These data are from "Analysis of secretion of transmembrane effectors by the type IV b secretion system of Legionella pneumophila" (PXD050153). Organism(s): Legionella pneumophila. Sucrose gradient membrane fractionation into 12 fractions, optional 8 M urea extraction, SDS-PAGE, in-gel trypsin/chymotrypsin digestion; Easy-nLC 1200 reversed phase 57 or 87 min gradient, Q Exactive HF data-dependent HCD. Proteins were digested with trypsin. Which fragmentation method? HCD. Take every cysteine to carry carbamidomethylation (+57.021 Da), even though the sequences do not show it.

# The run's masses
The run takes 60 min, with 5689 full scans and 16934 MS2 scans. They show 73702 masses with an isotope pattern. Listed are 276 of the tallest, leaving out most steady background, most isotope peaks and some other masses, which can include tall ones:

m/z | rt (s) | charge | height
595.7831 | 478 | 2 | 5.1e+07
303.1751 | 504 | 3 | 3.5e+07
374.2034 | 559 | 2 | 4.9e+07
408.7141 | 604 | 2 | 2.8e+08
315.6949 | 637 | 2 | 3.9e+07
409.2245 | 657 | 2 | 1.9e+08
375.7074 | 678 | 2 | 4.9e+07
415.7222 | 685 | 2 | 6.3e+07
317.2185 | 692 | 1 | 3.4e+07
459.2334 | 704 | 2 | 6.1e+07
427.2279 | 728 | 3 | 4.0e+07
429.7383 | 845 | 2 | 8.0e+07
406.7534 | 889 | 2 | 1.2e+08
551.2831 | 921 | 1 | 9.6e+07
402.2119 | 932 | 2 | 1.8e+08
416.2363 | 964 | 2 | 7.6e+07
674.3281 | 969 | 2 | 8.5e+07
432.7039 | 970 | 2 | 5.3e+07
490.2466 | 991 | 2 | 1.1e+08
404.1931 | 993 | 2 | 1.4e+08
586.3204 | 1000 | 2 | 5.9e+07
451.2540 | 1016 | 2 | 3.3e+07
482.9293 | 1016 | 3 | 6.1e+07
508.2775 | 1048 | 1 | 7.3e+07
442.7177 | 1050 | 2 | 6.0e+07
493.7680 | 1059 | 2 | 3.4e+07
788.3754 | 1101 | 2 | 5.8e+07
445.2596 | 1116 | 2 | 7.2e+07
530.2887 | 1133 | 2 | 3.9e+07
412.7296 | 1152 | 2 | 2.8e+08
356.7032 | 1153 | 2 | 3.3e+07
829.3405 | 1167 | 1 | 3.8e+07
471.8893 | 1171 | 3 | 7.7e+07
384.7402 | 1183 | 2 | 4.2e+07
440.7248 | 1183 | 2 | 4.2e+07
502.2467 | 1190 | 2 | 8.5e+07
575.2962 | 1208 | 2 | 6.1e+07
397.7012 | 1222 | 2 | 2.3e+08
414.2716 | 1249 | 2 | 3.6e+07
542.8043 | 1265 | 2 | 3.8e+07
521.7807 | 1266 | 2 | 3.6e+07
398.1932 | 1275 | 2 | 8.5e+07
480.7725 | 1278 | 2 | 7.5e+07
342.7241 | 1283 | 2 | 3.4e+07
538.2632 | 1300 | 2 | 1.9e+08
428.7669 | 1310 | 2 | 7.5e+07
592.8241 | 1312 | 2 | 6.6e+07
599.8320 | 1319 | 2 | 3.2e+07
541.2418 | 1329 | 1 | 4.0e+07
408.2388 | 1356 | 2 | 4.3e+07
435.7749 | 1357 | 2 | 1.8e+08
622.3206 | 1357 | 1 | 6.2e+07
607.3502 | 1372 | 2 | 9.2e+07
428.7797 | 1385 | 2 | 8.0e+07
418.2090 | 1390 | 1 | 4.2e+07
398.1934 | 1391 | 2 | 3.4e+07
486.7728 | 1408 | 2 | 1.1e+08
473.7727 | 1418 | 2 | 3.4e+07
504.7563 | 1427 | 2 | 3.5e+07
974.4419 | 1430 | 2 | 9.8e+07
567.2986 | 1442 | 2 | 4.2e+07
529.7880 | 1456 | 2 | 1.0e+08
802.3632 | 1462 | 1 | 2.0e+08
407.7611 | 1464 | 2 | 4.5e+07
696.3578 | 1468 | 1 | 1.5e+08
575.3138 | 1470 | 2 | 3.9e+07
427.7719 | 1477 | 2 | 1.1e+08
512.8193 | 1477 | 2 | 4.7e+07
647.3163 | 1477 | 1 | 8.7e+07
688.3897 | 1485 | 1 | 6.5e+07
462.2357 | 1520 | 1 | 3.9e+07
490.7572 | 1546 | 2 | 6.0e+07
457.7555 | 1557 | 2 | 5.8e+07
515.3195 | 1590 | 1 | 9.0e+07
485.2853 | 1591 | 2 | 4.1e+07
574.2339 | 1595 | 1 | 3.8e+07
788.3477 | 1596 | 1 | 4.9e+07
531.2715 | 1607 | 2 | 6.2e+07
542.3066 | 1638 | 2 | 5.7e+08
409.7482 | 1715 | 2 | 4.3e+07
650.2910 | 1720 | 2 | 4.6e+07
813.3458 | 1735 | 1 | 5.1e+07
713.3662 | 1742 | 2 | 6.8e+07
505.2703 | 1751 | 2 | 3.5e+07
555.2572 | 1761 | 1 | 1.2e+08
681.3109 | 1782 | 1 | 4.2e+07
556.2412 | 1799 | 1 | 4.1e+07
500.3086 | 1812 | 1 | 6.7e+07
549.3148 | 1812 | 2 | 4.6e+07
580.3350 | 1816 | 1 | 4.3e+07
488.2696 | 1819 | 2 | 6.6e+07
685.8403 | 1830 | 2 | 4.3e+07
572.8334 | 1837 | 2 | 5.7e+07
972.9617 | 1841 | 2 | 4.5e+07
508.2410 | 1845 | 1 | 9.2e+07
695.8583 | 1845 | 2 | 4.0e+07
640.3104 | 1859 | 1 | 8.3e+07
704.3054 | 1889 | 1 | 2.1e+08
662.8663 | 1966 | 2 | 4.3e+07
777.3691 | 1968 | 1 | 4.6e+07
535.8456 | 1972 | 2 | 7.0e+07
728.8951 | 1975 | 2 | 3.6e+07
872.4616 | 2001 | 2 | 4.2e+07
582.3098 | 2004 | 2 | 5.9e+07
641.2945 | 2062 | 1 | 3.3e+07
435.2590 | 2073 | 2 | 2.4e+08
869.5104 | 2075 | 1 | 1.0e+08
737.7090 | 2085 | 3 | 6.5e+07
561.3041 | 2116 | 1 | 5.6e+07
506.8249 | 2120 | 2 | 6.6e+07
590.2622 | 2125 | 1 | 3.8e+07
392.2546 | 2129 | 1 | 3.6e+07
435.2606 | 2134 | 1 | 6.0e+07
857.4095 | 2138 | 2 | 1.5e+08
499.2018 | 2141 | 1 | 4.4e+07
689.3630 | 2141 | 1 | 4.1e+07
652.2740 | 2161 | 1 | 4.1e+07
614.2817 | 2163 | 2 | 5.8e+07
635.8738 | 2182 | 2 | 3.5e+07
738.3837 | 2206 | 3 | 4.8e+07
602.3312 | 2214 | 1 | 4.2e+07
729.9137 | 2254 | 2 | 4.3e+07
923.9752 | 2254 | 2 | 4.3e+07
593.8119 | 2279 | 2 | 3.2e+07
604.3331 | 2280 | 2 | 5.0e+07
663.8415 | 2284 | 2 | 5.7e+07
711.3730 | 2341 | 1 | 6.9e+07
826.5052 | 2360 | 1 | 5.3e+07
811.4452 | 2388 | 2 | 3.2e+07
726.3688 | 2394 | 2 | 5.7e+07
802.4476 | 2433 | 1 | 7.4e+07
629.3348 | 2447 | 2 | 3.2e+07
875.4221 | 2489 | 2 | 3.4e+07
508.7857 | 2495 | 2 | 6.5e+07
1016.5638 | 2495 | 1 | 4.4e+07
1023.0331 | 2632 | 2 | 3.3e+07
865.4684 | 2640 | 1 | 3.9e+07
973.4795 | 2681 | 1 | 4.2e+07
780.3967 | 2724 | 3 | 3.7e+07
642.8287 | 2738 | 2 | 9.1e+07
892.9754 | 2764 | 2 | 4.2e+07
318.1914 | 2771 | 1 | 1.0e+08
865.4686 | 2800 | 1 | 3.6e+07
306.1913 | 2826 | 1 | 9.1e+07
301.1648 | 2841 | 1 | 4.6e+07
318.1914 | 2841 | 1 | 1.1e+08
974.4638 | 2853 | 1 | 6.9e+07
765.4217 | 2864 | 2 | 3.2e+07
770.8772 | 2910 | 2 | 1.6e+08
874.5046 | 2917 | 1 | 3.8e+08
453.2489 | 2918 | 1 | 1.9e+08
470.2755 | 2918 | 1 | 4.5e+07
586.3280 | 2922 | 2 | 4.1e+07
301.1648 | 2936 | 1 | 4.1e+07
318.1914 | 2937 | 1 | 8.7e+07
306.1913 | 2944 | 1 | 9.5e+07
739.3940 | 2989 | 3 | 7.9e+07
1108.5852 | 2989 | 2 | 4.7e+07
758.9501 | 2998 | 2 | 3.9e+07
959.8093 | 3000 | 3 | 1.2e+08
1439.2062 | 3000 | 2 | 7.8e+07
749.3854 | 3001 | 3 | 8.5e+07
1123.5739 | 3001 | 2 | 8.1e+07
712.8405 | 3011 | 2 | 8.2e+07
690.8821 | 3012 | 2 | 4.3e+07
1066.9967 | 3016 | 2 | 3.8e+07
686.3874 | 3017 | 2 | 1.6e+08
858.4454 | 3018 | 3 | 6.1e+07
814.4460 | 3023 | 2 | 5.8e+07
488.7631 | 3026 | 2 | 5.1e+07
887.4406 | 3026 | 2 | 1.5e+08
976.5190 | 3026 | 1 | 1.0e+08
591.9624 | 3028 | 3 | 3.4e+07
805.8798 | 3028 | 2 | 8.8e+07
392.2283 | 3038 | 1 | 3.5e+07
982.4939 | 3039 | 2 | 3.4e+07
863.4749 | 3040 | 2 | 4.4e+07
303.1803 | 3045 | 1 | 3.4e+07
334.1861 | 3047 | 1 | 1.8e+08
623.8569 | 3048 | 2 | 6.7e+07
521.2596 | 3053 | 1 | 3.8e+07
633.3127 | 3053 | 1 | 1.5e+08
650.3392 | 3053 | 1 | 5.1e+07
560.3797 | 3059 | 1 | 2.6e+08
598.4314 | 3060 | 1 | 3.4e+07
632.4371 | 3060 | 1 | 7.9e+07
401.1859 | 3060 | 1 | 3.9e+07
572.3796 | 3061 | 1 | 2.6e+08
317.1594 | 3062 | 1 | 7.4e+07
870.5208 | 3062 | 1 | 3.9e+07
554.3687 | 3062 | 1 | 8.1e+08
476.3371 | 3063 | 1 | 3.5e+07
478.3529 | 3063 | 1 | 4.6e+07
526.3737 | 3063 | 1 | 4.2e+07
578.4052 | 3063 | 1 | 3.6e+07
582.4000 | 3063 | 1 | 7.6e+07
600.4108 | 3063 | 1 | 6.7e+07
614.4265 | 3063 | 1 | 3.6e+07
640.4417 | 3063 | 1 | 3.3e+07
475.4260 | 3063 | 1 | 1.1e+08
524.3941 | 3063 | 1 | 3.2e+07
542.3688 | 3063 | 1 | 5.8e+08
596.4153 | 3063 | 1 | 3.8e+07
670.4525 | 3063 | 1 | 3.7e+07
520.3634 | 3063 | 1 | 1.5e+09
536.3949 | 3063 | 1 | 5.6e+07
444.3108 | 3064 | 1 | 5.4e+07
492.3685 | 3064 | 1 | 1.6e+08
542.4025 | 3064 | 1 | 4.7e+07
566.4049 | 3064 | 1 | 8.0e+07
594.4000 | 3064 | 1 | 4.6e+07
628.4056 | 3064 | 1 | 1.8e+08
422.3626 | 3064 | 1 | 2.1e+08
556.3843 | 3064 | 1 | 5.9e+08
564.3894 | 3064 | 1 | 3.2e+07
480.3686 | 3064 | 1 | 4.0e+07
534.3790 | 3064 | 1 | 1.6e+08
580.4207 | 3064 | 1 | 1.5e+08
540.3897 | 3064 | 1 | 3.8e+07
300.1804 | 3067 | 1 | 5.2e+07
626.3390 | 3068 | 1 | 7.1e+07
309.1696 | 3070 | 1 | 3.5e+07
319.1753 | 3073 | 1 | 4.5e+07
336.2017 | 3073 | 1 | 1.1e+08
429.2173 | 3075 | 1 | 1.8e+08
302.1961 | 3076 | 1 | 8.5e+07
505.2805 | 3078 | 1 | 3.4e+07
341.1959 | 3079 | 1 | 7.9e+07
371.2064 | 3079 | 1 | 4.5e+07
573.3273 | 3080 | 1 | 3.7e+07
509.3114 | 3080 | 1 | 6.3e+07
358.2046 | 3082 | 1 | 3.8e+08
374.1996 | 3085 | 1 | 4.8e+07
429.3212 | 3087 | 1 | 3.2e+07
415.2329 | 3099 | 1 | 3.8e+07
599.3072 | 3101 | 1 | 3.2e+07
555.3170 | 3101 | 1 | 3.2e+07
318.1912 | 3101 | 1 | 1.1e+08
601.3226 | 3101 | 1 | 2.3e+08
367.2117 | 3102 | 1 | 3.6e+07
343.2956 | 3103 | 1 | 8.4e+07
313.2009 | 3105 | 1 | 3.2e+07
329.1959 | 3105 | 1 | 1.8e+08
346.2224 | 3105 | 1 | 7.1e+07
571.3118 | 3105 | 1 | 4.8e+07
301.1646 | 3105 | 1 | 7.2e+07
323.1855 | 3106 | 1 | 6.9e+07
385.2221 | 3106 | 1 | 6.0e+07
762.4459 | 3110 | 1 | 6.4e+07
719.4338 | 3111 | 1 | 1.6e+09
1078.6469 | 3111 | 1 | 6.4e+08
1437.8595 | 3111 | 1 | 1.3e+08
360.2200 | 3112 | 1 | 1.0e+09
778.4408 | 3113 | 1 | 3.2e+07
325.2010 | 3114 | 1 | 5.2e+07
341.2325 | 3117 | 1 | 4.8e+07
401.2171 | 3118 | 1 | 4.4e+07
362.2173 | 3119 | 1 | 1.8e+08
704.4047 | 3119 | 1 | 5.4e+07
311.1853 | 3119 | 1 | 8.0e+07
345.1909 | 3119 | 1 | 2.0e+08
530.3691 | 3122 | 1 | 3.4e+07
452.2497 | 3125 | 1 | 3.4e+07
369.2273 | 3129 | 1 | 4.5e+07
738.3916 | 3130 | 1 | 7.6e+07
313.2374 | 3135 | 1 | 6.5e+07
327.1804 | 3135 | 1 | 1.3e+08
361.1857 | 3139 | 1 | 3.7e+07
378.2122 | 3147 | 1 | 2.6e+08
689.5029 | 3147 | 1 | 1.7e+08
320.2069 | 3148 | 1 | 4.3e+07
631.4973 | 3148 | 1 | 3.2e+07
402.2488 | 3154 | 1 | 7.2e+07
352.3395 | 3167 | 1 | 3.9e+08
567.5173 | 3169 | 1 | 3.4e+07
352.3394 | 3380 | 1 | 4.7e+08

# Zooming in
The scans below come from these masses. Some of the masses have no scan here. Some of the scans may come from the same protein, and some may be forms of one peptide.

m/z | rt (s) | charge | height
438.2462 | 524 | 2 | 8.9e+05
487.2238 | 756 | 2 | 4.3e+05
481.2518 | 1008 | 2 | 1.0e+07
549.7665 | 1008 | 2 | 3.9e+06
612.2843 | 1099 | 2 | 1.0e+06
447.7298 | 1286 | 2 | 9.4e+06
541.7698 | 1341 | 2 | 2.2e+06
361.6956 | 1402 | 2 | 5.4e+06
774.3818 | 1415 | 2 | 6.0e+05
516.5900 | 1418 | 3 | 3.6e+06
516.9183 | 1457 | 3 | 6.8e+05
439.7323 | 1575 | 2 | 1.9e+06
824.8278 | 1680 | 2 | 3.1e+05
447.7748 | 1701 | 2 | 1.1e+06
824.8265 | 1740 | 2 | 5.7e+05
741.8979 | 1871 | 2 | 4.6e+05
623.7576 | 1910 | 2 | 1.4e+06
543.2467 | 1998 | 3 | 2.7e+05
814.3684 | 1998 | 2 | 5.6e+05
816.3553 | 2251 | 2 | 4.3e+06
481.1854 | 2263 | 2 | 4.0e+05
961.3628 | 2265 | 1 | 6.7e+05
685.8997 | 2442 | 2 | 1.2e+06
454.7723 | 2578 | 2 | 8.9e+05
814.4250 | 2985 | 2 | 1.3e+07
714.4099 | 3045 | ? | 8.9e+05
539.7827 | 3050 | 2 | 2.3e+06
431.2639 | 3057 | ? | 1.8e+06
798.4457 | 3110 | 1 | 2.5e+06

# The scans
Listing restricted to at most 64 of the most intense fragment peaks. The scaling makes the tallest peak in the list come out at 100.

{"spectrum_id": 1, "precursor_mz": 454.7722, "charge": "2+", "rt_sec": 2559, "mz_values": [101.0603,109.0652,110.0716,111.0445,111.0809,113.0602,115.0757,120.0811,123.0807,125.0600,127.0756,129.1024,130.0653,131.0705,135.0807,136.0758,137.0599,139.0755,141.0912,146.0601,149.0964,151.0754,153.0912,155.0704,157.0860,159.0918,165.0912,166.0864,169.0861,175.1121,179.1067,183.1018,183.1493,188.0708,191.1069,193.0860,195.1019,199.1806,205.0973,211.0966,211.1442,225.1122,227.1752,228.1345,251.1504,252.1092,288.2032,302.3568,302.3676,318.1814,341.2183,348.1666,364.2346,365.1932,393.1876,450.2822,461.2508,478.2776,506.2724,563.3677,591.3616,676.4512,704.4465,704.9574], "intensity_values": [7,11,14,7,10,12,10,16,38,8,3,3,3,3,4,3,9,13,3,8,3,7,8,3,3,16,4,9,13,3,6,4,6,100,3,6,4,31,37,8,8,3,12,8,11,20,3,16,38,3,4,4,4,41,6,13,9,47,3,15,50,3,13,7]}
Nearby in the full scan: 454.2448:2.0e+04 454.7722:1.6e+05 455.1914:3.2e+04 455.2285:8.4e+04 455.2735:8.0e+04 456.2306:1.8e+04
Sequences that fit:
  ILNHLLW | very likely, 90%
Protein: NADH-quinone oxidoreductase subunit D (nuoD, Q5ZRU1)
Fragment annotation: {"110.07": "Imm-H", "159.09": "Imm-W", "199.18": "a2", "205.10": "y1", "227.18": "b2", "318.18": "y2", "341.22": "b3", "364.23": "int. HLL", "365.19": "int. LNH", "450.28": "a4", "461.25": "b4-NH3", "478.28": "b4", "563.37": "a5", "591.36": "b5", "676.45": "a6", "704.45": "b6"}

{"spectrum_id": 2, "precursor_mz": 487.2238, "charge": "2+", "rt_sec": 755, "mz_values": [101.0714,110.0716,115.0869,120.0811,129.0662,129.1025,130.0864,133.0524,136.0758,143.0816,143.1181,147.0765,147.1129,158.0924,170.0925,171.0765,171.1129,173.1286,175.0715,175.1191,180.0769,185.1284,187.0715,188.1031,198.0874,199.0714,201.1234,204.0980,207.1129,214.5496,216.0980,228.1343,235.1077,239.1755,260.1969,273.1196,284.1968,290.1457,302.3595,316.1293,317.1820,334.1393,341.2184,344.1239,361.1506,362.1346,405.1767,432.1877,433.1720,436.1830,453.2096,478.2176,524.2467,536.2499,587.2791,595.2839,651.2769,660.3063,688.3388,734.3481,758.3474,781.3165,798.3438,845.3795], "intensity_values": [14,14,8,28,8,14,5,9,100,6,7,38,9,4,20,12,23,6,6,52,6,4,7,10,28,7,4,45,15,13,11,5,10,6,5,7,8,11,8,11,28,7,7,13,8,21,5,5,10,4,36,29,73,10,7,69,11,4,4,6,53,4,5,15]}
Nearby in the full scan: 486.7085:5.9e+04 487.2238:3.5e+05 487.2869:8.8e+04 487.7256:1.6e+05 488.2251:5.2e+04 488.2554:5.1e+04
Sequences that fit:
  QSYAAYDR | near certain, 99%
Protein: NADH-quinone oxidoreductase subunit D (nuoD, Q5ZRU1)
Fragment annotation: {"101.07": "a1", "115.09": "int. AA-CO", "136.08": "Imm-Y", "143.08": "int. AA", "158.09": "y1-NH3", "175.12": "y1", "188.10": "a2", "198.09": "b2-H2O", "199.07": "b2-NH3", "207.11": "int. YA-CO", "216.10": "b2", "235.11": "int. YA", "273.12": "y2-NH3", "290.15": "y2", "361.15": "b3-H2O", "362.13": "b3-NH3", "432.19": "b4-H2O", "433.17": "b4-NH3", "436.18": "y3-NH3", "453.21": "y3", "478.22": "parent-H2O²⁺", "524.25": "y4", "595.28": "y5", "758.35": "y6", "781.32": "b7-H2O", "845.38": "y7"}

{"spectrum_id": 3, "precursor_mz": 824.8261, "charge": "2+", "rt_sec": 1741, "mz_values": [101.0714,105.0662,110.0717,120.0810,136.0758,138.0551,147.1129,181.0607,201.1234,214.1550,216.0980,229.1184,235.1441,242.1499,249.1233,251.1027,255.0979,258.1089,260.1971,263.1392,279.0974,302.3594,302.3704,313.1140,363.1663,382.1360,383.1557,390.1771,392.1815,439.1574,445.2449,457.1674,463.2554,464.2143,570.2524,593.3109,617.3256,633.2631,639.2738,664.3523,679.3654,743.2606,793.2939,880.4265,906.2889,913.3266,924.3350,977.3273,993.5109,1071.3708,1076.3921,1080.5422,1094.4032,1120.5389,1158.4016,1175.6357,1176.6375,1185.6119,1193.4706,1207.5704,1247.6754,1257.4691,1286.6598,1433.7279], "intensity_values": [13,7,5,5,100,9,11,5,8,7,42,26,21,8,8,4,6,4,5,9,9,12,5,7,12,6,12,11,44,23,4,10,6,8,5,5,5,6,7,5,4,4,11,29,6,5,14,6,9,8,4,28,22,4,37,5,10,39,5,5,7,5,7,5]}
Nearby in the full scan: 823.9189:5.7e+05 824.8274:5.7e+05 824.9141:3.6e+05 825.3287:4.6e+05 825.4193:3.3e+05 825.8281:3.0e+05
Sequences that fit:
  LDYVSM(+15.99)MCNEHAY | near certain, 98%
Protein: NADH-quinone oxidoreductase subunit D (nuoD, Q5ZRU1)
Fragment annotation: {"110.07": "Imm-H", "136.08": "Imm-Y", "201.12": "a2", "229.12": "b2", "390.18": "y3", "392.18": "b3", "633.26": "y5", "793.29": "y6", "924.34": "y7", "1071.37": "y8", "1094.40": "y9-CH4SO", "1158.40": "y9", "1193.47": "y10-CH4SO", "1257.47": "y10"}

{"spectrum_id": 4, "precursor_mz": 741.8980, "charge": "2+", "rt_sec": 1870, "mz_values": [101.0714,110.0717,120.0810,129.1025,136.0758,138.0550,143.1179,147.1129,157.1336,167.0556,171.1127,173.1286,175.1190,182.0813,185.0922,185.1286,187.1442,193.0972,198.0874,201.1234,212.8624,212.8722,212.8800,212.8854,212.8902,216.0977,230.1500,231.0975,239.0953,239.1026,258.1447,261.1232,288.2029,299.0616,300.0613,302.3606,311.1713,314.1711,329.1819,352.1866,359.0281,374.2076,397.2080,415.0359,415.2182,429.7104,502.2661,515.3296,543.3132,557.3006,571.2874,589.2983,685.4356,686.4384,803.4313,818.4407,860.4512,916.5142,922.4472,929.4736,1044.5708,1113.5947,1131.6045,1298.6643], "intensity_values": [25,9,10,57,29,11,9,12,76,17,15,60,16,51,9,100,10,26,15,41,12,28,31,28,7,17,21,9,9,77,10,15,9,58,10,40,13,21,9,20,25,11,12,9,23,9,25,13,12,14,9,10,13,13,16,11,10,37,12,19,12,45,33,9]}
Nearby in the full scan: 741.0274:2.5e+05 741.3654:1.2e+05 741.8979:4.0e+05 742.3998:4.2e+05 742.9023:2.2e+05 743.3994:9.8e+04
Sequences that fit:
  LAETKPYIQSIGY | near certain, 99%
Protein: NADH-quinone oxidoreductase subunit D (nuoD, Q5ZRU1)
Fragment annotation: {"101.07": "Imm-Q", "136.08": "Imm-Y", "143.12": "int. IG-CO", "157.13": "a2", "171.11": "int. IG", "173.13": "int. SI-CO", "182.08": "y1", "185.13": "b2", "198.09": "int. QS-H2O", "201.12": "int. SI", "216.10": "int. QS", "230.15": "int. TK", "231.10": "int. ET", "239.10": "y2", "258.14": "int. SIG", "261.12": "int. PY", "311.17": "int. IQS-H2O", "314.17": "b3", "329.18": "int. IQS", "352.19": "y3", "374.21": "int. PYI", "397.21": "b4-H2O", "415.22": "b4", "502.27": "int. PYIQ", "543.31": "b5", "557.30": "b10-H2O²⁺", "589.30": "int. PYIQS", "803.43": "b7", "916.51": "b8", "1044.57": "b9", "1113.59": "b10-H2O", "1131.60": "b10", "1298.66": "y11"}

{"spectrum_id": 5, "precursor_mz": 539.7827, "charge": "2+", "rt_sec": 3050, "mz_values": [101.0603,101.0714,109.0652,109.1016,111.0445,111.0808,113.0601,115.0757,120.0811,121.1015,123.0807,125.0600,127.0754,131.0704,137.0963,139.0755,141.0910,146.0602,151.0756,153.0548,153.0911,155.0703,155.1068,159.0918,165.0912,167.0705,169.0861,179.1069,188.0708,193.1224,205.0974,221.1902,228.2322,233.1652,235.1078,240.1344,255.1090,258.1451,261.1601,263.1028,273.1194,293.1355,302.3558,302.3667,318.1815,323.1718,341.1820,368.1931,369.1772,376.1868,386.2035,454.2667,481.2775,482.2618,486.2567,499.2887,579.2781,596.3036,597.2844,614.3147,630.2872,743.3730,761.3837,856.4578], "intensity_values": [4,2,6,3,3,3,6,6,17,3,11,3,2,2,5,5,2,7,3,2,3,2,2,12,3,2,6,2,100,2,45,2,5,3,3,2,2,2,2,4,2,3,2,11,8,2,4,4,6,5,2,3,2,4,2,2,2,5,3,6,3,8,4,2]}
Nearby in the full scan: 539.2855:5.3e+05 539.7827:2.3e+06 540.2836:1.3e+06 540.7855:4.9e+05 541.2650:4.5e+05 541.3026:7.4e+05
Sequences that fit:
  QGSLLDFLW | near certain, 99%
Protein: NADH-quinone oxidoreductase subunit D (nuoD, Q5ZRU1)
Fragment annotation: {"101.07": "a1", "120.08": "Imm-F", "159.09": "Imm-W", "205.10": "y1", "240.13": "int. GSL-H2O", "255.11": "b3-H2O", "258.15": "int. GSL", "273.12": "b3", "318.18": "y2", "368.19": "b4-H2O", "369.18": "b4-NH3", "376.19": "int. LDF", "386.20": "b4", "481.28": "b5-H2O", "482.26": "b5-NH3", "499.29": "b5", "596.30": "b6-H2O", "597.28": "b6-NH3", "614.31": "b6", "743.37": "b7-H2O", "761.38": "b7", "856.46": "b8-H2O"}

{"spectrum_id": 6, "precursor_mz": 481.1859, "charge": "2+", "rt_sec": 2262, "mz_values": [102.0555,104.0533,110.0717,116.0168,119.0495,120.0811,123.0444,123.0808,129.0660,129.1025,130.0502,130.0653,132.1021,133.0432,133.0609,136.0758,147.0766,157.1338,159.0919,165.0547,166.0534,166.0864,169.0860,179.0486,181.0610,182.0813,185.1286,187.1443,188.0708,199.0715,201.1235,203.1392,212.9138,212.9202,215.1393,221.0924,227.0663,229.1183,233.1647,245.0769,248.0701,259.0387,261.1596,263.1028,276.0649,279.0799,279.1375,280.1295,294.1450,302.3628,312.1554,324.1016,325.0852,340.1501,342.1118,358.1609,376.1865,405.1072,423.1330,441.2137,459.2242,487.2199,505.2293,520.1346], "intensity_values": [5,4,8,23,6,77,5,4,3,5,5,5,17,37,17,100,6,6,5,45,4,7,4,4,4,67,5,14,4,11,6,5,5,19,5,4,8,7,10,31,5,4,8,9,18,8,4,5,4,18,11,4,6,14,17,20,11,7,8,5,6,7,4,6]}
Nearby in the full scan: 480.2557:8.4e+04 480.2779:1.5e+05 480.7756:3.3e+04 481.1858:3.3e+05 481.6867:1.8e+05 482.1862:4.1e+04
Sequences that fit:
  EDLFDCY | near certain, 98%
Protein: NADH-quinone oxidoreductase subunit D (nuoD, Q5ZRU1)
Fragment annotation: {"102.06": "a1", "120.08": "Imm-F", "133.04": "Imm-C(cam)", "136.08": "Imm-Y", "182.08": "y1", "201.12": "int. DL-CO", "227.07": "b2-H2O", "229.12": "int. DL", "233.16": "int. LF-CO", "245.08": "b2", "248.07": "int. DC-CO", "261.16": "int. LF", "263.10": "int. FD", "276.06": "int. DC", "324.10": "y2-H2O", "340.15": "b3-H2O", "342.11": "y2", "358.16": "b3", "376.19": "int. DLF", "423.13": "int. FDC", "487.22": "b4-H2O", "505.23": "b4"}

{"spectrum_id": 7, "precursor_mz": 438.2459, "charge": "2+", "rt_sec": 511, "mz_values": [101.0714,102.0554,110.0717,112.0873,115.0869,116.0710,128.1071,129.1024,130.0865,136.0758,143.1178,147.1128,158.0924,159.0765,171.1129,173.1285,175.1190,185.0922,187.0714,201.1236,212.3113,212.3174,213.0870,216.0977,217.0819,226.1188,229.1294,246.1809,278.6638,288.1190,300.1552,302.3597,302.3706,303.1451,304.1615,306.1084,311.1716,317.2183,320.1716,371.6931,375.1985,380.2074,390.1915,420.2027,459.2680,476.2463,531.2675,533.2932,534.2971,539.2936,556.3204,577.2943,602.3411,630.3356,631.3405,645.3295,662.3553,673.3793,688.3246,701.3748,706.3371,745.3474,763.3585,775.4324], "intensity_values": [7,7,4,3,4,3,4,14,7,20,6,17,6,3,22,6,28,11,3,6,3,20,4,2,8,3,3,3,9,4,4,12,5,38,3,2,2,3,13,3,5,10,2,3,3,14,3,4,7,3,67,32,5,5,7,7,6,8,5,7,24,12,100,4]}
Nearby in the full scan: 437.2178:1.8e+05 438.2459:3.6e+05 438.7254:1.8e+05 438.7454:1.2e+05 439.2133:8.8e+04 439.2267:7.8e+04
Sequences that fit:
  YRPGGVAR | near certain, 99%
Protein: NADH-quinone oxidoreductase subunit D (nuoD, Q5ZRU1)
Fragment annotation: {"112.09": "Imm-R-NH3", "136.08": "Imm-Y", "158.09": "y1-NH3", "175.12": "y1", "229.13": "y2-NH3", "278.66": "y6²⁺", "303.15": "b2-NH3", "311.17": "int. PGGV", "320.17": "b2", "459.27": "y5", "531.27": "b5", "539.29": "y6-NH3", "556.32": "y6", "602.34": "a6", "630.34": "b6", "673.38": "a7", "701.37": "b7"}

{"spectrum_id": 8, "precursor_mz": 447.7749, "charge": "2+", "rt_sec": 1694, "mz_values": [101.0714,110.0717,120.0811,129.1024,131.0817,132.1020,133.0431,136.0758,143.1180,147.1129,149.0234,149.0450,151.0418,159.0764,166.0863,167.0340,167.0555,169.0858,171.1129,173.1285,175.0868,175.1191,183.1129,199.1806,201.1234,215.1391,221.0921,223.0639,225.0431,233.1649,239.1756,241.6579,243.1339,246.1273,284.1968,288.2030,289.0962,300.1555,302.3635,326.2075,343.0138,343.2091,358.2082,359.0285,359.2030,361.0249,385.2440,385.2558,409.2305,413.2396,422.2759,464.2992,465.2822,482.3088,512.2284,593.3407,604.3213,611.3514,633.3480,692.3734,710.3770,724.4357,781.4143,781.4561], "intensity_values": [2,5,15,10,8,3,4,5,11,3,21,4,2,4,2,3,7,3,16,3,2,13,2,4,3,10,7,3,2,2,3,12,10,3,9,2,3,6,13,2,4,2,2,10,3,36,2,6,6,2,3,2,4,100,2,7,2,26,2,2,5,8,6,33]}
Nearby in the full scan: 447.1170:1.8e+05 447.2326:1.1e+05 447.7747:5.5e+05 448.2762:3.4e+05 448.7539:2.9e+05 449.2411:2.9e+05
Sequences that fit:
  LGIEPPLR | near certain, 99%
Protein: NADH-quinone oxidoreductase subunit D (nuoD, Q5ZRU1)
Fragment annotation: {"143.12": "a2", "171.11": "b2", "175.12": "y1", "215.14": "int. IE-CO", "241.66": "y4²⁺", "243.13": "int. IE", "284.20": "b3", "288.20": "y2", "300.16": "int. GIE", "385.24": "a4", "385.26": "y3", "413.24": "b4", "464.30": "y4-H2O", "465.28": "y4-NH3", "482.31": "y4", "593.34": "y5-H2O", "611.35": "y5", "724.44": "y6", "781.46": "y7"}

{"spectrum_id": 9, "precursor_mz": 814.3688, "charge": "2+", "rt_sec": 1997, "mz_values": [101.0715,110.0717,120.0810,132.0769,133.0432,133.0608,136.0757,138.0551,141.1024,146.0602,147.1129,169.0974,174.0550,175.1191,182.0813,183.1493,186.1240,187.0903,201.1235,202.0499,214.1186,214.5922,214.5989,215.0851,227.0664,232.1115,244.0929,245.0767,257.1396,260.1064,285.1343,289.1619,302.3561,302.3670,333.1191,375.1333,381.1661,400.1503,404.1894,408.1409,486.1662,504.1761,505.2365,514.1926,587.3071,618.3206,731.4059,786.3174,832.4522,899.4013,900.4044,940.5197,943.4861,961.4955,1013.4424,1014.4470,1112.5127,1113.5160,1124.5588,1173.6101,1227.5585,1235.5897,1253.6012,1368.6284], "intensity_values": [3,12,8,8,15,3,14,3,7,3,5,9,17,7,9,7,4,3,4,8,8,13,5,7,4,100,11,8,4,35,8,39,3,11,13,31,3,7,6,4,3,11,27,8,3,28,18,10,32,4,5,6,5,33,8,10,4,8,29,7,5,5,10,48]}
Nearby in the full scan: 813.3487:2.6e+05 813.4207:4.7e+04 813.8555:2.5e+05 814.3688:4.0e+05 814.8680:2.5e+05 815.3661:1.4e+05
Sequences that fit:
  CVDEYETLLTDNR | near certain, 99%
Protein: NADH-quinone oxidoreductase subunit D (nuoD, Q5ZRU1)
Fragment annotation: {"133.04": "a1", "136.08": "Imm-Y", "175.12": "y1", "227.07": "int. DE-H2O", "232.11": "a2", "245.08": "int. DE", "260.11": "b2", "289.16": "y2", "375.13": "b3", "404.19": "y3", "408.14": "int. DEY", "486.17": "b4-H2O", "504.18": "b4", "505.24": "y4", "618.32": "y5", "731.41": "y6", "832.45": "y7", "943.49": "y8-H2O", "961.50": "y8", "1124.56": "y9", "1235.59": "y10-H2O", "1253.60": "y10", "1368.63": "y11"}

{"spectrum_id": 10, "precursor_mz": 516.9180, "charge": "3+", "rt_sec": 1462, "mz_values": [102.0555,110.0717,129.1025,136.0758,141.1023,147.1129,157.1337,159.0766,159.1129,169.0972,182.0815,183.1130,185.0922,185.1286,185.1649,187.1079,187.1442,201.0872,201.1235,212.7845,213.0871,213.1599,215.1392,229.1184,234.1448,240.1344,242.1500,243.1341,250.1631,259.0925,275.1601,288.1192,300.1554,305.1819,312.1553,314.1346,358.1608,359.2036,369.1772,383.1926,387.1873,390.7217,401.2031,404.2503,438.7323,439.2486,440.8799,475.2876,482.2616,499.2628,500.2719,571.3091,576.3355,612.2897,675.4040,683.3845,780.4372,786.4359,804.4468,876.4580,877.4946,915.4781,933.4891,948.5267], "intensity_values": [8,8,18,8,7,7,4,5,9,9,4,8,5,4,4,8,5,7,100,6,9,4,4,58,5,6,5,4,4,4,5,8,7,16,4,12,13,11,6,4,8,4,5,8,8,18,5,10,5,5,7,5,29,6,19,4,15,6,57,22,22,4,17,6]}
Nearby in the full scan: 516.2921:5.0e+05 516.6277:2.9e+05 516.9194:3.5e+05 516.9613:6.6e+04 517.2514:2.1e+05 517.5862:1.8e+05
Sequences that fit: unassigned

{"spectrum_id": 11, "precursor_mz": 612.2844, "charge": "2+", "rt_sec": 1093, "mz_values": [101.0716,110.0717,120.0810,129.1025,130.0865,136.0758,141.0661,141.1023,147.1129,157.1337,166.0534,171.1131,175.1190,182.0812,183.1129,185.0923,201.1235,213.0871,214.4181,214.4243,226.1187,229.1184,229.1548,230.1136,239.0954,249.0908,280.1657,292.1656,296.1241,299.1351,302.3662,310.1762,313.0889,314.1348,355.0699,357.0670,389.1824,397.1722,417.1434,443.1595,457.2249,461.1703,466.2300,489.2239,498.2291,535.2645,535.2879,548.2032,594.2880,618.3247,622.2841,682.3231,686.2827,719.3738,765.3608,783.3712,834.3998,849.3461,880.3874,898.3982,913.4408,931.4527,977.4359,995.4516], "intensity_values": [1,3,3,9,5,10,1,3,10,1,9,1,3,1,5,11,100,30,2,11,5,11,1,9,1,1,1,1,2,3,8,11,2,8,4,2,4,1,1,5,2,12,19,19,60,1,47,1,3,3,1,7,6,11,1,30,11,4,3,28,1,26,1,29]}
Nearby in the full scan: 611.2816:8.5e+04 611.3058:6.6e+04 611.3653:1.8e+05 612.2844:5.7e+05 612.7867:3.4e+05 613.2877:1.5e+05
Sequences that fit:
  DLPDTM(+15.99)PQYK | near certain, 99%
Protein: NADH-quinone oxidoreductase subunit D (nuoD, Q5ZRU1)
Fragment annotation: {"101.07": "Imm-Q", "129.10": "y1-H2O", "130.09": "y1-NH3", "136.08": "Imm-Y", "147.11": "y1", "185.09": "int. PD-CO", "201.12": "a2", "213.09": "int. PD", "226.12": "int. PQ", "229.12": "b2", "249.09": "int. TM(+15.99)", "292.17": "y2-H2O", "296.12": "int. PDT-H2O", "310.18": "y2", "314.13": "int. PDT", "389.18": "int. PQY", "461.17": "int. PDTM(+15.99)", "466.23": "y8-CH4SO²⁺", "489.22": "y8-H2O²⁺", "498.23": "y8²⁺", "535.29": "y4", "618.32": "y5-CH4SO", "682.32": "y5", "686.28": "int. PDTM(+15.99)PQ", "719.37": "y6-CH4SO", "765.36": "y6-H2O", "783.37": "y6", "834.40": "y7-CH4SO", "880.39": "y7-H2O", "898.40": "y7", "931.45": "y8-CH4SO", "977.44": "y8-H2O", "995.45": "y8"}

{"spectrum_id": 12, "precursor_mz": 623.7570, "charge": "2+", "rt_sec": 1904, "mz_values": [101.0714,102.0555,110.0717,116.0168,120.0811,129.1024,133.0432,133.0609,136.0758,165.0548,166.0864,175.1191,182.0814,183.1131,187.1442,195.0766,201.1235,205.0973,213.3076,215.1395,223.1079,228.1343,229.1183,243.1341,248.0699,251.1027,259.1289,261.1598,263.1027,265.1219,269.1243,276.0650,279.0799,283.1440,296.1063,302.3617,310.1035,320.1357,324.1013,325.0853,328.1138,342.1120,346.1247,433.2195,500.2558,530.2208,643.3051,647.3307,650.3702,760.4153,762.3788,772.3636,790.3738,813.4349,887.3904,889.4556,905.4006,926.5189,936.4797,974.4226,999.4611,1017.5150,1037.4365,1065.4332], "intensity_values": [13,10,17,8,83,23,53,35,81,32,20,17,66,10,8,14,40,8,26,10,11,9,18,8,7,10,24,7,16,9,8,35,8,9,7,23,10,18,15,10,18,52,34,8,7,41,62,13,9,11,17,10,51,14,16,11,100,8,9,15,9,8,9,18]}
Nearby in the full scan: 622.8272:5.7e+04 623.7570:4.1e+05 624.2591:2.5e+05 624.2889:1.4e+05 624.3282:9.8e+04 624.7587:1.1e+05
Relative to scan 6, this peptide measures about 285.14 Da heavier. The peaks in common include scan 6's y1 and y2. Moved by the same mass: scan 6's b2 to 530.22 (b4 here), b3 to 643.31 (b5 here), b4 to 790.37 (b6 here).
Sequences that fit:
  EREDLFDCY | near certain, 99%
Protein: NADH-quinone oxidoreductase subunit D (nuoD, Q5ZRU1)
Fragment annotation: {"102.06": "a1", "120.08": "Imm-F", "133.04": "Imm-C(cam)", "136.08": "Imm-Y", "182.08": "y1", "201.12": "int. DL-CO", "229.12": "int. DL", "248.07": "int. DC-CO", "261.16": "int. LF", "263.10": "int. FD", "269.12": "b2-NH3", "276.07": "int. DC", "324.10": "y2-H2O", "342.11": "y2", "530.22": "b4", "643.31": "b5", "762.38": "a6", "772.36": "b6-H2O", "790.37": "b6", "887.39": "b7-H2O", "905.40": "b7", "1037.44": "a8", "1065.43": "b8"}

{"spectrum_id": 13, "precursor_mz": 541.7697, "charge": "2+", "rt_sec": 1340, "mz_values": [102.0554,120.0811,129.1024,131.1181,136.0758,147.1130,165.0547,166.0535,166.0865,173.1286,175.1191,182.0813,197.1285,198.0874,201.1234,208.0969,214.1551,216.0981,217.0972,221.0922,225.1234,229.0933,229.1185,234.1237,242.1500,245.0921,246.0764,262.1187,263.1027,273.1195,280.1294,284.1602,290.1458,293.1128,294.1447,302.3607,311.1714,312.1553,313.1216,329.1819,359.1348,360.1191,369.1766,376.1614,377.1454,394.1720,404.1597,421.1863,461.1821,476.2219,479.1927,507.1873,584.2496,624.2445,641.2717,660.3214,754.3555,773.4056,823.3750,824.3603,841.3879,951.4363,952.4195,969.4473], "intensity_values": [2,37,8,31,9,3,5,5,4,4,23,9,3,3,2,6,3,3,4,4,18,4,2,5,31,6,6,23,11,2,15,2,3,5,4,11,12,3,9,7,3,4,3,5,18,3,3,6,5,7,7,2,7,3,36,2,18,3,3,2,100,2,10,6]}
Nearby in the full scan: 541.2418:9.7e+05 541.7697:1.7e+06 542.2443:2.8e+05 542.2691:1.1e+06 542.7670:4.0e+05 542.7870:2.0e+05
Sequences that fit:
  IQSIGYMDR | near certain, 99%
Protein: NADH-quinone oxidoreductase subunit D (nuoD, Q5ZRU1)
Fragment annotation: {"136.08": "Imm-Y", "173.13": "int. SI-CO", "175.12": "y1", "198.09": "int. QS-H2O", "201.12": "int. SI", "214.16": "a2", "216.10": "int. QS", "221.09": "int. GY", "225.12": "b2-NH3", "242.15": "b2", "273.12": "y2-NH3", "290.15": "y2", "311.17": "b3-H2O", "312.16": "b3-NH3", "329.18": "b3", "404.16": "y3-NH3", "421.19": "y3", "476.22": "y8-H2O²⁺", "584.25": "y4", "624.24": "y5-NH3", "641.27": "y5", "754.36": "y6", "823.38": "y7-H2O", "824.36": "y7-NH3", "841.39": "y7", "951.44": "y8-H2O", "952.42": "y8-NH3", "969.45": "y8"}

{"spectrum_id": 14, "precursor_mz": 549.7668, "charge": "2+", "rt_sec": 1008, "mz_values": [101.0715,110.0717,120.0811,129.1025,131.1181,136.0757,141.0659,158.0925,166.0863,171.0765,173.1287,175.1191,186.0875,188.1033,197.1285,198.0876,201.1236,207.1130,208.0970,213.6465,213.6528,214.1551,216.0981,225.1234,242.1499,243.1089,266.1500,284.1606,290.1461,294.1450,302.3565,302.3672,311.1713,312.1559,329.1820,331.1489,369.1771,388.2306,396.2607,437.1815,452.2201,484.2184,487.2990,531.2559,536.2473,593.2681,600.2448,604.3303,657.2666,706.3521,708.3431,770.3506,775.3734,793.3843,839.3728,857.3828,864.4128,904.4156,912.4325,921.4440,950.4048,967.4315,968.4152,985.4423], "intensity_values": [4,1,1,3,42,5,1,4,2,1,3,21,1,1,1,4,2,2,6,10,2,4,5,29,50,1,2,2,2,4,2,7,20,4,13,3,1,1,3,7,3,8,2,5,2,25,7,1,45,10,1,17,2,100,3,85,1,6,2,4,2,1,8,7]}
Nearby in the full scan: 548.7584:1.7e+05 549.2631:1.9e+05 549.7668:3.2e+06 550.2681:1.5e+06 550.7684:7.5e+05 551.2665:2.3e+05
Compared with scan 13, this peptide measures about 15.99 Da heavier. Recurring here: scan 13's b2, b3, y1 and y2. Shifted by that mass: scan 13's y3 to 437.18, y4 to 600.24, y5 to 657.27, y6 to 770.35, y7 to 857.38.
Sequences that fit:
  IQSIGYM(+15.99)DR | near certain, 99%
Protein: NADH-quinone oxidoreductase subunit D (nuoD, Q5ZRU1)
Fragment annotation: {"101.07": "Imm-Q", "136.08": "Imm-Y", "158.09": "y1-NH3", "173.13": "int. SI-CO", "175.12": "y1", "188.10": "int. QS-CO", "198.09": "int. QS-H2O", "201.12": "int. SI", "214.16": "a2", "216.10": "int. QS", "225.12": "b2-NH3", "242.15": "b2", "290.15": "y2", "311.17": "b3-H2O", "312.16": "b3-NH3", "329.18": "b3", "437.18": "y3", "484.22": "y8-H2O²⁺", "536.25": "y4-CH4SO", "593.27": "y5-CH4SO", "600.24": "y4", "657.27": "y5", "706.35": "y6-CH4SO", "770.35": "y6", "793.38": "y7-CH4SO", "839.37": "y7-H2O", "857.38": "y7", "921.44": "y8-CH4SO", "967.43": "y8-H2O", "968.42": "y8-NH3", "985.44": "y8"}

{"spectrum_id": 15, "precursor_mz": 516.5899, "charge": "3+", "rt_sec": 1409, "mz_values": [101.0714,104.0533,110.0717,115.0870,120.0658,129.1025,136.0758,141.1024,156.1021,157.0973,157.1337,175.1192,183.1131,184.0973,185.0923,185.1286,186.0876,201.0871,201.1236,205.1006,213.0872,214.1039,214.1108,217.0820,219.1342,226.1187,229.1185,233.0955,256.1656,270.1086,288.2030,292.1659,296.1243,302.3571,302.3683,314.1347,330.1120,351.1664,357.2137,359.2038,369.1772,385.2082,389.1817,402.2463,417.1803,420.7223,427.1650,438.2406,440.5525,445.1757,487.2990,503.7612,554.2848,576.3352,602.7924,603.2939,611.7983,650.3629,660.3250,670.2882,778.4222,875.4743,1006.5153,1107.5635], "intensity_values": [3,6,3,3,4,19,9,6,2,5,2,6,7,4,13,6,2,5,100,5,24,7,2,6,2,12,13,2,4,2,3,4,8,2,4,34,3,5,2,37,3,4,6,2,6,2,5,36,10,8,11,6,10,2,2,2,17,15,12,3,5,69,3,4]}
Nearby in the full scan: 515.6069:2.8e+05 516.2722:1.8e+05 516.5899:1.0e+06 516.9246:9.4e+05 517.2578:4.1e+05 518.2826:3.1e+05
Relative to scan 11, this peptide measures about 324.19 Da heavier. Recurring here: that scan's b2. Shifted by that mass, divided by the ion's charge: that scan's y5 to 1006.52 (y8 here), y6 to 1107.56 (y9 here), y8²⁺ to 660.33 (y11²⁺ here).
Sequences that fit:
  DLPDTMPQYKPSR | near certain, 99%
Protein: NADH-quinone oxidoreductase subunit D (nuoD, Q5ZRU1)
Fragment annotation: {"101.07": "Imm-Q", "104.05": "Imm-M", "136.08": "Imm-Y", "157.10": "int. PS-CO", "175.12": "y1", "185.09": "int. PS", "201.12": "a2", "205.10": "int. TM-CO", "213.09": "int. PD", "217.08": "int. DT", "226.12": "int. PQ", "229.12": "b2", "233.10": "int. TM", "292.17": "int. YK", "296.12": "int. PDT-H2O", "314.13": "int. PDT", "359.20": "y3", "389.18": "int. PQY", "438.24": "y7²⁺", "440.55": "y11³⁺", "445.18": "int. PDTM", "487.30": "y4", "503.76": "y8²⁺", "554.28": "y9²⁺", "602.79": "y10-H2O²⁺", "603.29": "y10-H2O²⁺+i", "611.80": "y10²⁺", "650.36": "y5", "660.33": "y11²⁺", "670.29": "int. PDTMPQ", "778.42": "y6", "875.47": "y7", "1006.52": "y8", "1107.56": "y9"}

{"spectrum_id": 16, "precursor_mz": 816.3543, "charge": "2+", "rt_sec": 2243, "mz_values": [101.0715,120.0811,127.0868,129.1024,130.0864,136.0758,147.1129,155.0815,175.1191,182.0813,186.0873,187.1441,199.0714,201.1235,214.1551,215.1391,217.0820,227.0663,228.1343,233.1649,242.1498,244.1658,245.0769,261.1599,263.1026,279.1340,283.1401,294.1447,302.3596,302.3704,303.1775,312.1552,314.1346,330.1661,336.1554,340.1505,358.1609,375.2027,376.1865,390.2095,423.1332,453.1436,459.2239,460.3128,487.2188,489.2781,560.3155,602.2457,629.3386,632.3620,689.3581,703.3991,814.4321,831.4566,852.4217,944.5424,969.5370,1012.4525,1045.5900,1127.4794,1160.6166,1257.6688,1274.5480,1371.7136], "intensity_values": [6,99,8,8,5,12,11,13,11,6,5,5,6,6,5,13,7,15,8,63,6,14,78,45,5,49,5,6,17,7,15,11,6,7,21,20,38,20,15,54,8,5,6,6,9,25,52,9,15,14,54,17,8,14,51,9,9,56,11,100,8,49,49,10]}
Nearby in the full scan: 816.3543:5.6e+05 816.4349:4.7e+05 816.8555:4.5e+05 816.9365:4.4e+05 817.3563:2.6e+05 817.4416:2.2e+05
Against scan 6, the neutral mass is about 670.34 Da heavier. Shared peaks include scan 6's b2 and b3. Shifted by that mass: scan 6's y1 to 852.42 (y8 here), y2 to 1012.45 (y9 here).
Sequences that fit:
  EDLFDCYEAVSGAR | near certain, 99%
Protein: NADH-quinone oxidoreductase subunit D (nuoD, Q5ZRU1)
Fragment annotation: {"120.08": "Imm-F", "136.08": "Imm-Y", "175.12": "y1", "217.08": "a2", "227.07": "b2-H2O", "245.08": "b2", "263.10": "int. FD", "303.18": "y3", "330.17": "a3", "340.15": "b3-H2O", "358.16": "b3", "376.19": "int. DLF", "390.21": "y4", "423.13": "int. FDC", "453.14": "int. CYE", "487.22": "b4-H2O", "489.28": "y5", "560.32": "y6", "602.25": "b5-H2O", "689.36": "y7", "852.42": "y8", "1012.45": "y9", "1127.48": "y10", "1274.55": "y11"}
Likely interfering peptide: FLNPDTLQAGDSIIK [z=2] - y1 147.11, b2 261.16, b3 375.20, y4 460.31, y6 632.36, y7 703.40, y8 831.46, y9 944.54, y10 1045.59, y11 1160.62, y12 1257.67, y13 1371.71

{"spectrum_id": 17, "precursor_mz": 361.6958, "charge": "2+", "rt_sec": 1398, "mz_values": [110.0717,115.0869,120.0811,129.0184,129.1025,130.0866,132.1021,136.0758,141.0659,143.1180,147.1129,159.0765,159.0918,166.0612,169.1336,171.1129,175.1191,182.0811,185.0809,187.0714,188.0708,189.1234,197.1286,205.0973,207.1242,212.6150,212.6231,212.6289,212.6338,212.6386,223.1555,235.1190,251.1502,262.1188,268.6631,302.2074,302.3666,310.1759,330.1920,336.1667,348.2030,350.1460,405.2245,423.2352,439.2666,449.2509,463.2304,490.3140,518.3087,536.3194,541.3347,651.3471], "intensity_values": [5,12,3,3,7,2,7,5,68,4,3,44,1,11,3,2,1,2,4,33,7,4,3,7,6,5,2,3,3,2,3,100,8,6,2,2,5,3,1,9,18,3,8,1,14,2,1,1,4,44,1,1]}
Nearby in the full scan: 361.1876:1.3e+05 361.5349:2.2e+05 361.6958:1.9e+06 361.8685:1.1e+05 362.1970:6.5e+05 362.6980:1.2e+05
Sequences that fit:
  ADPHIGL | near certain, 99%
Protein: NADH-quinone oxidoreductase subunit D (nuoD, Q5ZRU1)
Fragment annotation: {"110.07": "Imm-H", "132.10": "y1", "159.08": "a2", "171.11": "y2-H2O", "187.07": "b2", "189.12": "y2", "268.66": "y5²⁺", "302.21": "y3", "348.20": "int. PHI", "350.15": "int. DPH", "405.22": "int. PHIG", "439.27": "y4", "463.23": "int. DPHI", "536.32": "y5", "651.35": "y6"}

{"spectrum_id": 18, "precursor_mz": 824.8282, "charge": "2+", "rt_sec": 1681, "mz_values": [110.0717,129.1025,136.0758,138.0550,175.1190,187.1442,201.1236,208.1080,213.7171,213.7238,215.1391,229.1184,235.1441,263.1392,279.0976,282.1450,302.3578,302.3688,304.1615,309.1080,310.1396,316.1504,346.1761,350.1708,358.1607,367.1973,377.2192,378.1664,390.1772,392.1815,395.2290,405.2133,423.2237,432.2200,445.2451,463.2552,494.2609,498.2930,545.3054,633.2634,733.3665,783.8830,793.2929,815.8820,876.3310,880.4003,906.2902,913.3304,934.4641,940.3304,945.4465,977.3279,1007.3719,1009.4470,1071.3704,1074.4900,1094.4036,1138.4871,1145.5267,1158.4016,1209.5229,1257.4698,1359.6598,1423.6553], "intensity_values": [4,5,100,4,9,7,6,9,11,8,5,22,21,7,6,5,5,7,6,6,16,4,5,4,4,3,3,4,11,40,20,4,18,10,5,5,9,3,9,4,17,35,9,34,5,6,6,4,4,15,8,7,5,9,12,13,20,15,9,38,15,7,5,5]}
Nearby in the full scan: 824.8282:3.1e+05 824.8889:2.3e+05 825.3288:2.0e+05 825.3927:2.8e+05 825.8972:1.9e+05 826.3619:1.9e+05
The same precursor as scan 3. A modification may sit on another residue here, which would move the fragments between the two sites. Recurring here: that scan's b2, b3, y3, y5, y6, y8, y9 and y10.
Sequences that fit:
  LDYVSMM(+15.99)CNEHAY | near certain, 98%
Protein: NADH-quinone oxidoreductase subunit D (nuoD, Q5ZRU1)
Fragment annotation: {"110.07": "Imm-H", "136.08": "Imm-Y", "201.12": "a2", "229.12": "b2", "350.17": "int. YVS", "378.17": "int. DYV", "390.18": "y3", "392.18": "b3", "633.26": "y5", "793.29": "y6", "876.33": "y7-CH4SO", "940.33": "y7", "1007.37": "y8-CH4SO", "1071.37": "y8", "1094.40": "y9-CH4SO", "1158.40": "y9", "1257.47": "y10"}

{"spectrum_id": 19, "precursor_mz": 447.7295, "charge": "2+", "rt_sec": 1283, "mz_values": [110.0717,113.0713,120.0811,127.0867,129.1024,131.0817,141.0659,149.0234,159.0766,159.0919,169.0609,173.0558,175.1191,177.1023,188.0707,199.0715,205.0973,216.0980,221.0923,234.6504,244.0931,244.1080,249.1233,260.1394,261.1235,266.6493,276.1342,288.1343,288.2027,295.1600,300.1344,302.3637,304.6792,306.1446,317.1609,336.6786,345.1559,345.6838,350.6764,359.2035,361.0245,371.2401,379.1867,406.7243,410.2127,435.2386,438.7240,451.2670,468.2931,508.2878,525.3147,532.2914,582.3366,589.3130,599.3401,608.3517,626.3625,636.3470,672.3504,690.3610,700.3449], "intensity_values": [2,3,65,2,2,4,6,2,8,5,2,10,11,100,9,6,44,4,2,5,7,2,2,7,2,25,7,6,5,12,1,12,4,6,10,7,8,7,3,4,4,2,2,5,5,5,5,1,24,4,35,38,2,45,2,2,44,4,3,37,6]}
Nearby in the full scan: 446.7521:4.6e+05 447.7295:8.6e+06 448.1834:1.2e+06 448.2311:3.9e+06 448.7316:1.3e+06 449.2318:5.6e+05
Sequences that fit:
  GFTGPM(+15.99)LR | near certain, 99%
Protein: NADH-quinone oxidoreductase subunit D (nuoD, Q5ZRU1)
Fragment annotation: {"120.08": "Imm-F", "131.08": "int. TG-CO", "141.07": "int. TG-H2O", "159.08": "int. TG", "175.12": "y1", "177.10": "a2", "205.10": "b2", "234.65": "y4-CH4SO²⁺", "249.12": "int. FT", "266.65": "y4²⁺", "288.13": "b3-H2O", "288.20": "y2", "295.16": "y5²⁺", "306.14": "b3", "336.68": "y6-H2O²⁺", "345.16": "b4-H2O", "345.68": "y6²⁺", "371.24": "y3-CH4SO", "410.21": "y7-H2O²⁺", "435.24": "y3", "438.72": "parent-H2O²⁺", "468.29": "y4-CH4SO", "525.31": "y5-CH4SO", "532.29": "y4", "589.31": "y5", "626.36": "y6-CH4SO", "672.35": "y6-H2O", "690.36": "y6"}

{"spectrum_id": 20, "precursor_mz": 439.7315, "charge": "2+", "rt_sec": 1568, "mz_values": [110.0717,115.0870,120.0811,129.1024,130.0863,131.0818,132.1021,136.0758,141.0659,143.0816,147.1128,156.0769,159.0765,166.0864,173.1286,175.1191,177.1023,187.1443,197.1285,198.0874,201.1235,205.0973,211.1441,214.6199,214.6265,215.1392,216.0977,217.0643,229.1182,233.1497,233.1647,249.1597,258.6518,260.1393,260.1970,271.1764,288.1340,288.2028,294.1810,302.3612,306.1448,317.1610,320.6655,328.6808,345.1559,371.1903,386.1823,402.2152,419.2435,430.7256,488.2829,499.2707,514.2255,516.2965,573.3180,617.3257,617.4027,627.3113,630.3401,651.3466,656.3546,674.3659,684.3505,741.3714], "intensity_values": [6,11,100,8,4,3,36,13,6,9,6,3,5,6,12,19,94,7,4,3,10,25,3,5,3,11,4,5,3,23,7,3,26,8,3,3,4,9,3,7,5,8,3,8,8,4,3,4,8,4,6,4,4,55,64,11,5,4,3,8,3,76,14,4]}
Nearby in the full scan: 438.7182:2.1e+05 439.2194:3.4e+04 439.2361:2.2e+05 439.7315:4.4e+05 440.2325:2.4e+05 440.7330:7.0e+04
Against scan 19, this peptide measures about 16.00 Da lighter. Recurring here: scan 19's b2, b3, y1 and y2. Shifted by that mass, divided by the ion's charge: scan 19's y3 to 419.24, y4 to 516.30, y4²⁺ to 258.65, y5 to 573.32, y6 to 674.37.
Sequences that fit:
  GFTGPMLR | near certain, 99%
Protein: NADH-quinone oxidoreductase subunit D (nuoD, Q5ZRU1)
Fragment annotation: {"120.08": "Imm-F", "131.08": "int. TG-CO", "141.07": "int. TG-H2O", "159.08": "int. TG", "175.12": "y1", "177.10": "a2", "205.10": "b2", "258.65": "y4²⁺", "271.18": "y2-NH3", "288.13": "b3-H2O", "288.20": "y2", "306.14": "b3", "328.68": "y6-H2O²⁺", "345.16": "b4-H2O", "402.22": "y3-NH3", "419.24": "y3", "430.73": "parent-H2O²⁺", "499.27": "y4-NH3", "516.30": "y4", "573.32": "y5", "656.35": "y6-H2O", "674.37": "y6"}

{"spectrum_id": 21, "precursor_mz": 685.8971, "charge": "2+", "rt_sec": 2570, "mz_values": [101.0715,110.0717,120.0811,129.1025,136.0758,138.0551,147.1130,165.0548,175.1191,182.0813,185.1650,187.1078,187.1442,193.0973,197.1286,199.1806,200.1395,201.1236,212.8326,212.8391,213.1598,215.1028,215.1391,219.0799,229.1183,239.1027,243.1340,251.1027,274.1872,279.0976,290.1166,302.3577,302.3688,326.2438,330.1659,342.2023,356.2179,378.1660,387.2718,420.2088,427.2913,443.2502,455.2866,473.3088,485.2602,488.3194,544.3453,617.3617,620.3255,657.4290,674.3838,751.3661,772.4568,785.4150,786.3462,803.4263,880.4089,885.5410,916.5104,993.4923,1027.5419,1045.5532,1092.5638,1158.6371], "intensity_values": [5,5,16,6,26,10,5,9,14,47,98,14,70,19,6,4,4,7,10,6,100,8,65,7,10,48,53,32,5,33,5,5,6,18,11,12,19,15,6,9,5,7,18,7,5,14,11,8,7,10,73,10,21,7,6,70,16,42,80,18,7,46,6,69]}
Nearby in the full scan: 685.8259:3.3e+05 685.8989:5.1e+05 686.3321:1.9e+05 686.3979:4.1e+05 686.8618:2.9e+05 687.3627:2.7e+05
Sequences that fit:
  LVLELEGETIVR | near certain, 99%
Protein: NADH-quinone oxidoreductase subunit D (nuoD, Q5ZRU1)
Fragment annotation: {"175.12": "y1", "185.17": "a2", "187.14": "int. TI-CO", "197.13": "int. TI-H2O", "213.16": "b2", "215.14": "int. TI", "243.13": "int. LE", "274.19": "y2", "326.24": "b3", "342.20": "int. VLE", "356.22": "int. LEL", "387.27": "y3", "427.29": "a4", "443.25": "int. ETIV", "455.29": "b4", "485.26": "int. LELE", "488.32": "y4", "617.36": "y5", "674.38": "y6", "785.42": "y7-H2O", "803.43": "y7", "916.51": "y8", "1027.54": "y9-H2O", "1045.55": "y9", "1158.64": "y10"}

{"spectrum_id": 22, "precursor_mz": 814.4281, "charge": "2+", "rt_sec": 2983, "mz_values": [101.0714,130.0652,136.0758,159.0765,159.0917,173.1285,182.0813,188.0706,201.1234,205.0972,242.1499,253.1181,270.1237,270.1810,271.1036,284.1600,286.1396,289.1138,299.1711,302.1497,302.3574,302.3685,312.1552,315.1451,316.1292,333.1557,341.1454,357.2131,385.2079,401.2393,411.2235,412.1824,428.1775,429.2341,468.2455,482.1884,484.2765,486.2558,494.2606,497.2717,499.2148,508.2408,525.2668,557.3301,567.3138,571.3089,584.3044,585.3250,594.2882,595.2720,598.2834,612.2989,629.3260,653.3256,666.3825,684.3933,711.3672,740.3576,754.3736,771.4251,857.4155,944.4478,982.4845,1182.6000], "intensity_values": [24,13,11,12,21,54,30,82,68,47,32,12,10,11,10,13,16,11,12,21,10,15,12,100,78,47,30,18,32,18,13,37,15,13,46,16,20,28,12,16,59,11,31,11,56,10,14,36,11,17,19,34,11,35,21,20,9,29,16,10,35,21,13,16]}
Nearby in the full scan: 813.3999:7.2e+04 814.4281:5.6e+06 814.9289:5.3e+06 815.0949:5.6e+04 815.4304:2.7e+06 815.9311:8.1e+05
Sequences that fit:
  TVDIGVVSPENALQW | very likely, 90%
Protein: NADH-quinone oxidoreductase subunit D (nuoD, Q5ZRU1)
Fragment annotation: {"101.07": "Imm-Q", "159.09": "Imm-W", "173.13": "a2", "201.12": "b2", "205.10": "y1", "270.18": "int. IGV", "284.16": "int. VSP", "286.14": "int. DIG", "299.17": "int. NAL", "315.15": "y2-H2O", "316.13": "y2-NH3", "333.16": "y2", "341.15": "int. PEN", "385.21": "int. VDIG", "401.24": "a4", "411.22": "b4-H2O", "412.18": "int. PENA", "428.18": "int. SPEN", "429.23": "b4", "468.25": "b5-H2O", "486.26": "b5", "525.27": "int. PENAL", "557.33": "a6", "567.31": "b6-H2O", "585.33": "b6", "653.33": "int. PENALQ", "666.38": "b7-H2O", "684.39": "b7", "771.43": "b8", "857.42": "y7", "944.45": "y8", "1182.60": "b12"}

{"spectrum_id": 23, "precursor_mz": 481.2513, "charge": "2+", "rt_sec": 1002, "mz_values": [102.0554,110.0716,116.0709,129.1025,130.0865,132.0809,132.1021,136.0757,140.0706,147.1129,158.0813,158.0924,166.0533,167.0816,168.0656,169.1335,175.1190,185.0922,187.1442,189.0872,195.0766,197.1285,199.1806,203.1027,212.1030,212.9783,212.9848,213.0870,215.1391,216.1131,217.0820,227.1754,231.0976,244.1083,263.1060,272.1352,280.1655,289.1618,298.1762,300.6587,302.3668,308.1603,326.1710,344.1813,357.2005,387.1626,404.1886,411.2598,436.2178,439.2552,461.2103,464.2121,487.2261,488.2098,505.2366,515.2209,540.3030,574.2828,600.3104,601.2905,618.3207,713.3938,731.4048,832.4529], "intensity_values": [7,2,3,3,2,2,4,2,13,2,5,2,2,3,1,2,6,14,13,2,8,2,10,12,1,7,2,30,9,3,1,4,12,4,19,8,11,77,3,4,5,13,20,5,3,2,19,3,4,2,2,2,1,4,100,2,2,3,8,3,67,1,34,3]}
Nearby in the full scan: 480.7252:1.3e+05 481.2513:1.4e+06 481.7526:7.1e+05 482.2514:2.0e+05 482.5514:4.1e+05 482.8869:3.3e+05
Compared with scan 9, the neutral mass is about 666.23 Da lighter. Shared peaks include that scan's y1, y2, y3, y4, y5, y6 and y7.
Sequences that fit:
  ETLLTDNR | near certain, 99%
Protein: NADH-quinone oxidoreductase subunit D (nuoD, Q5ZRU1)
Fragment annotation: {"102.06": "a1", "158.09": "y1-NH3", "175.12": "y1", "187.14": "int. TL-CO", "189.09": "int. TD-CO", "197.13": "int. TL-H2O", "199.18": "int. LL-CO", "203.10": "a2", "213.09": "b2-H2O", "215.14": "int. TL", "217.08": "int. TD", "227.18": "int. LL", "231.10": "b2", "272.14": "y2-NH3", "289.16": "y2", "300.66": "y5-H2O²⁺", "326.17": "b3-H2O", "344.18": "b3", "357.20": "y6-H2O²⁺", "387.16": "y3-NH3", "404.19": "y3", "439.26": "b4-H2O", "487.23": "y4-H2O", "488.21": "y4-NH3", "505.24": "y4", "540.30": "b5-H2O", "600.31": "y5-H2O", "601.29": "y5-NH3", "618.32": "y5", "713.39": "y6-H2O", "731.40": "y6", "832.45": "y7"}

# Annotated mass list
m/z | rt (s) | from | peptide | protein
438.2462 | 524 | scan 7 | YRPGGVAR | nuoD
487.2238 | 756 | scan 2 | QSYAAYDR | nuoD
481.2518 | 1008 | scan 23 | ETLLTDNR | nuoD
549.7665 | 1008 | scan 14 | IQSIGYM(+15.99)DR | nuoD
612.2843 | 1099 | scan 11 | DLPDTM(+15.99)PQYK | nuoD
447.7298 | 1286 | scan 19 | GFTGPM(+15.99)LR | nuoD
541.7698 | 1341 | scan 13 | IQSIGYMDR | nuoD
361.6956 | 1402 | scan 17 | ADPHIGL | nuoD
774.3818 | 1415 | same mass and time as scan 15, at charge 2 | DLPDTMPQYKPSR | nuoD
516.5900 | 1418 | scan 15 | DLPDTMPQYKPSR | nuoD
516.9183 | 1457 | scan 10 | unlabelled | -
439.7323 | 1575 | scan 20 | GFTGPMLR | nuoD
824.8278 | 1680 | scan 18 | LDYVSMM(+15.99)CNEHAY | nuoD
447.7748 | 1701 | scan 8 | LGIEPPLR | nuoD
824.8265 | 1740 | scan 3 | LDYVSM(+15.99)MCNEHAY | nuoD
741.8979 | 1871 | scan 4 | LAETKPYIQSIGY | nuoD
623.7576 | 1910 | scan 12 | EREDLFDCY | nuoD
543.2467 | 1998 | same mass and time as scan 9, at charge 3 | CVDEYETLLTDNR | nuoD
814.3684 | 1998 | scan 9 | CVDEYETLLTDNR | nuoD
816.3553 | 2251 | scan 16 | EDLFDCYEAVSGAR | nuoD
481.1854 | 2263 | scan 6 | EDLFDCY | nuoD
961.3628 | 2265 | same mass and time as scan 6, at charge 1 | EDLFDCY | nuoD
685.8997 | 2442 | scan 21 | LVLELEGETIVR | nuoD
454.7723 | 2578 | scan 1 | ILNHLLW | nuoD
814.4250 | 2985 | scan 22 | TVDIGVVSPENALQW | nuoD
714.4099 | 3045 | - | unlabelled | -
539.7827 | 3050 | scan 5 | QGSLLDFLW | nuoD
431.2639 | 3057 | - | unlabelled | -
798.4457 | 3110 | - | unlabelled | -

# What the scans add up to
- Scans 1, 2, 3, 4, 5, 6, 7, 8, 9, 11, 12, 13, 14, 15, 16, 17, 18, 19, 20, 21, 22 and 23: 19 peptides of NADH-quinone oxidoreductase subunit D (nuoD, Q5ZRU1). These scans cover residues 24-42, 50-78, 86-93, 107-113, 133-148, 154-174, 189-197, 206-218, 224-246 and 258-265 of its 417 residues.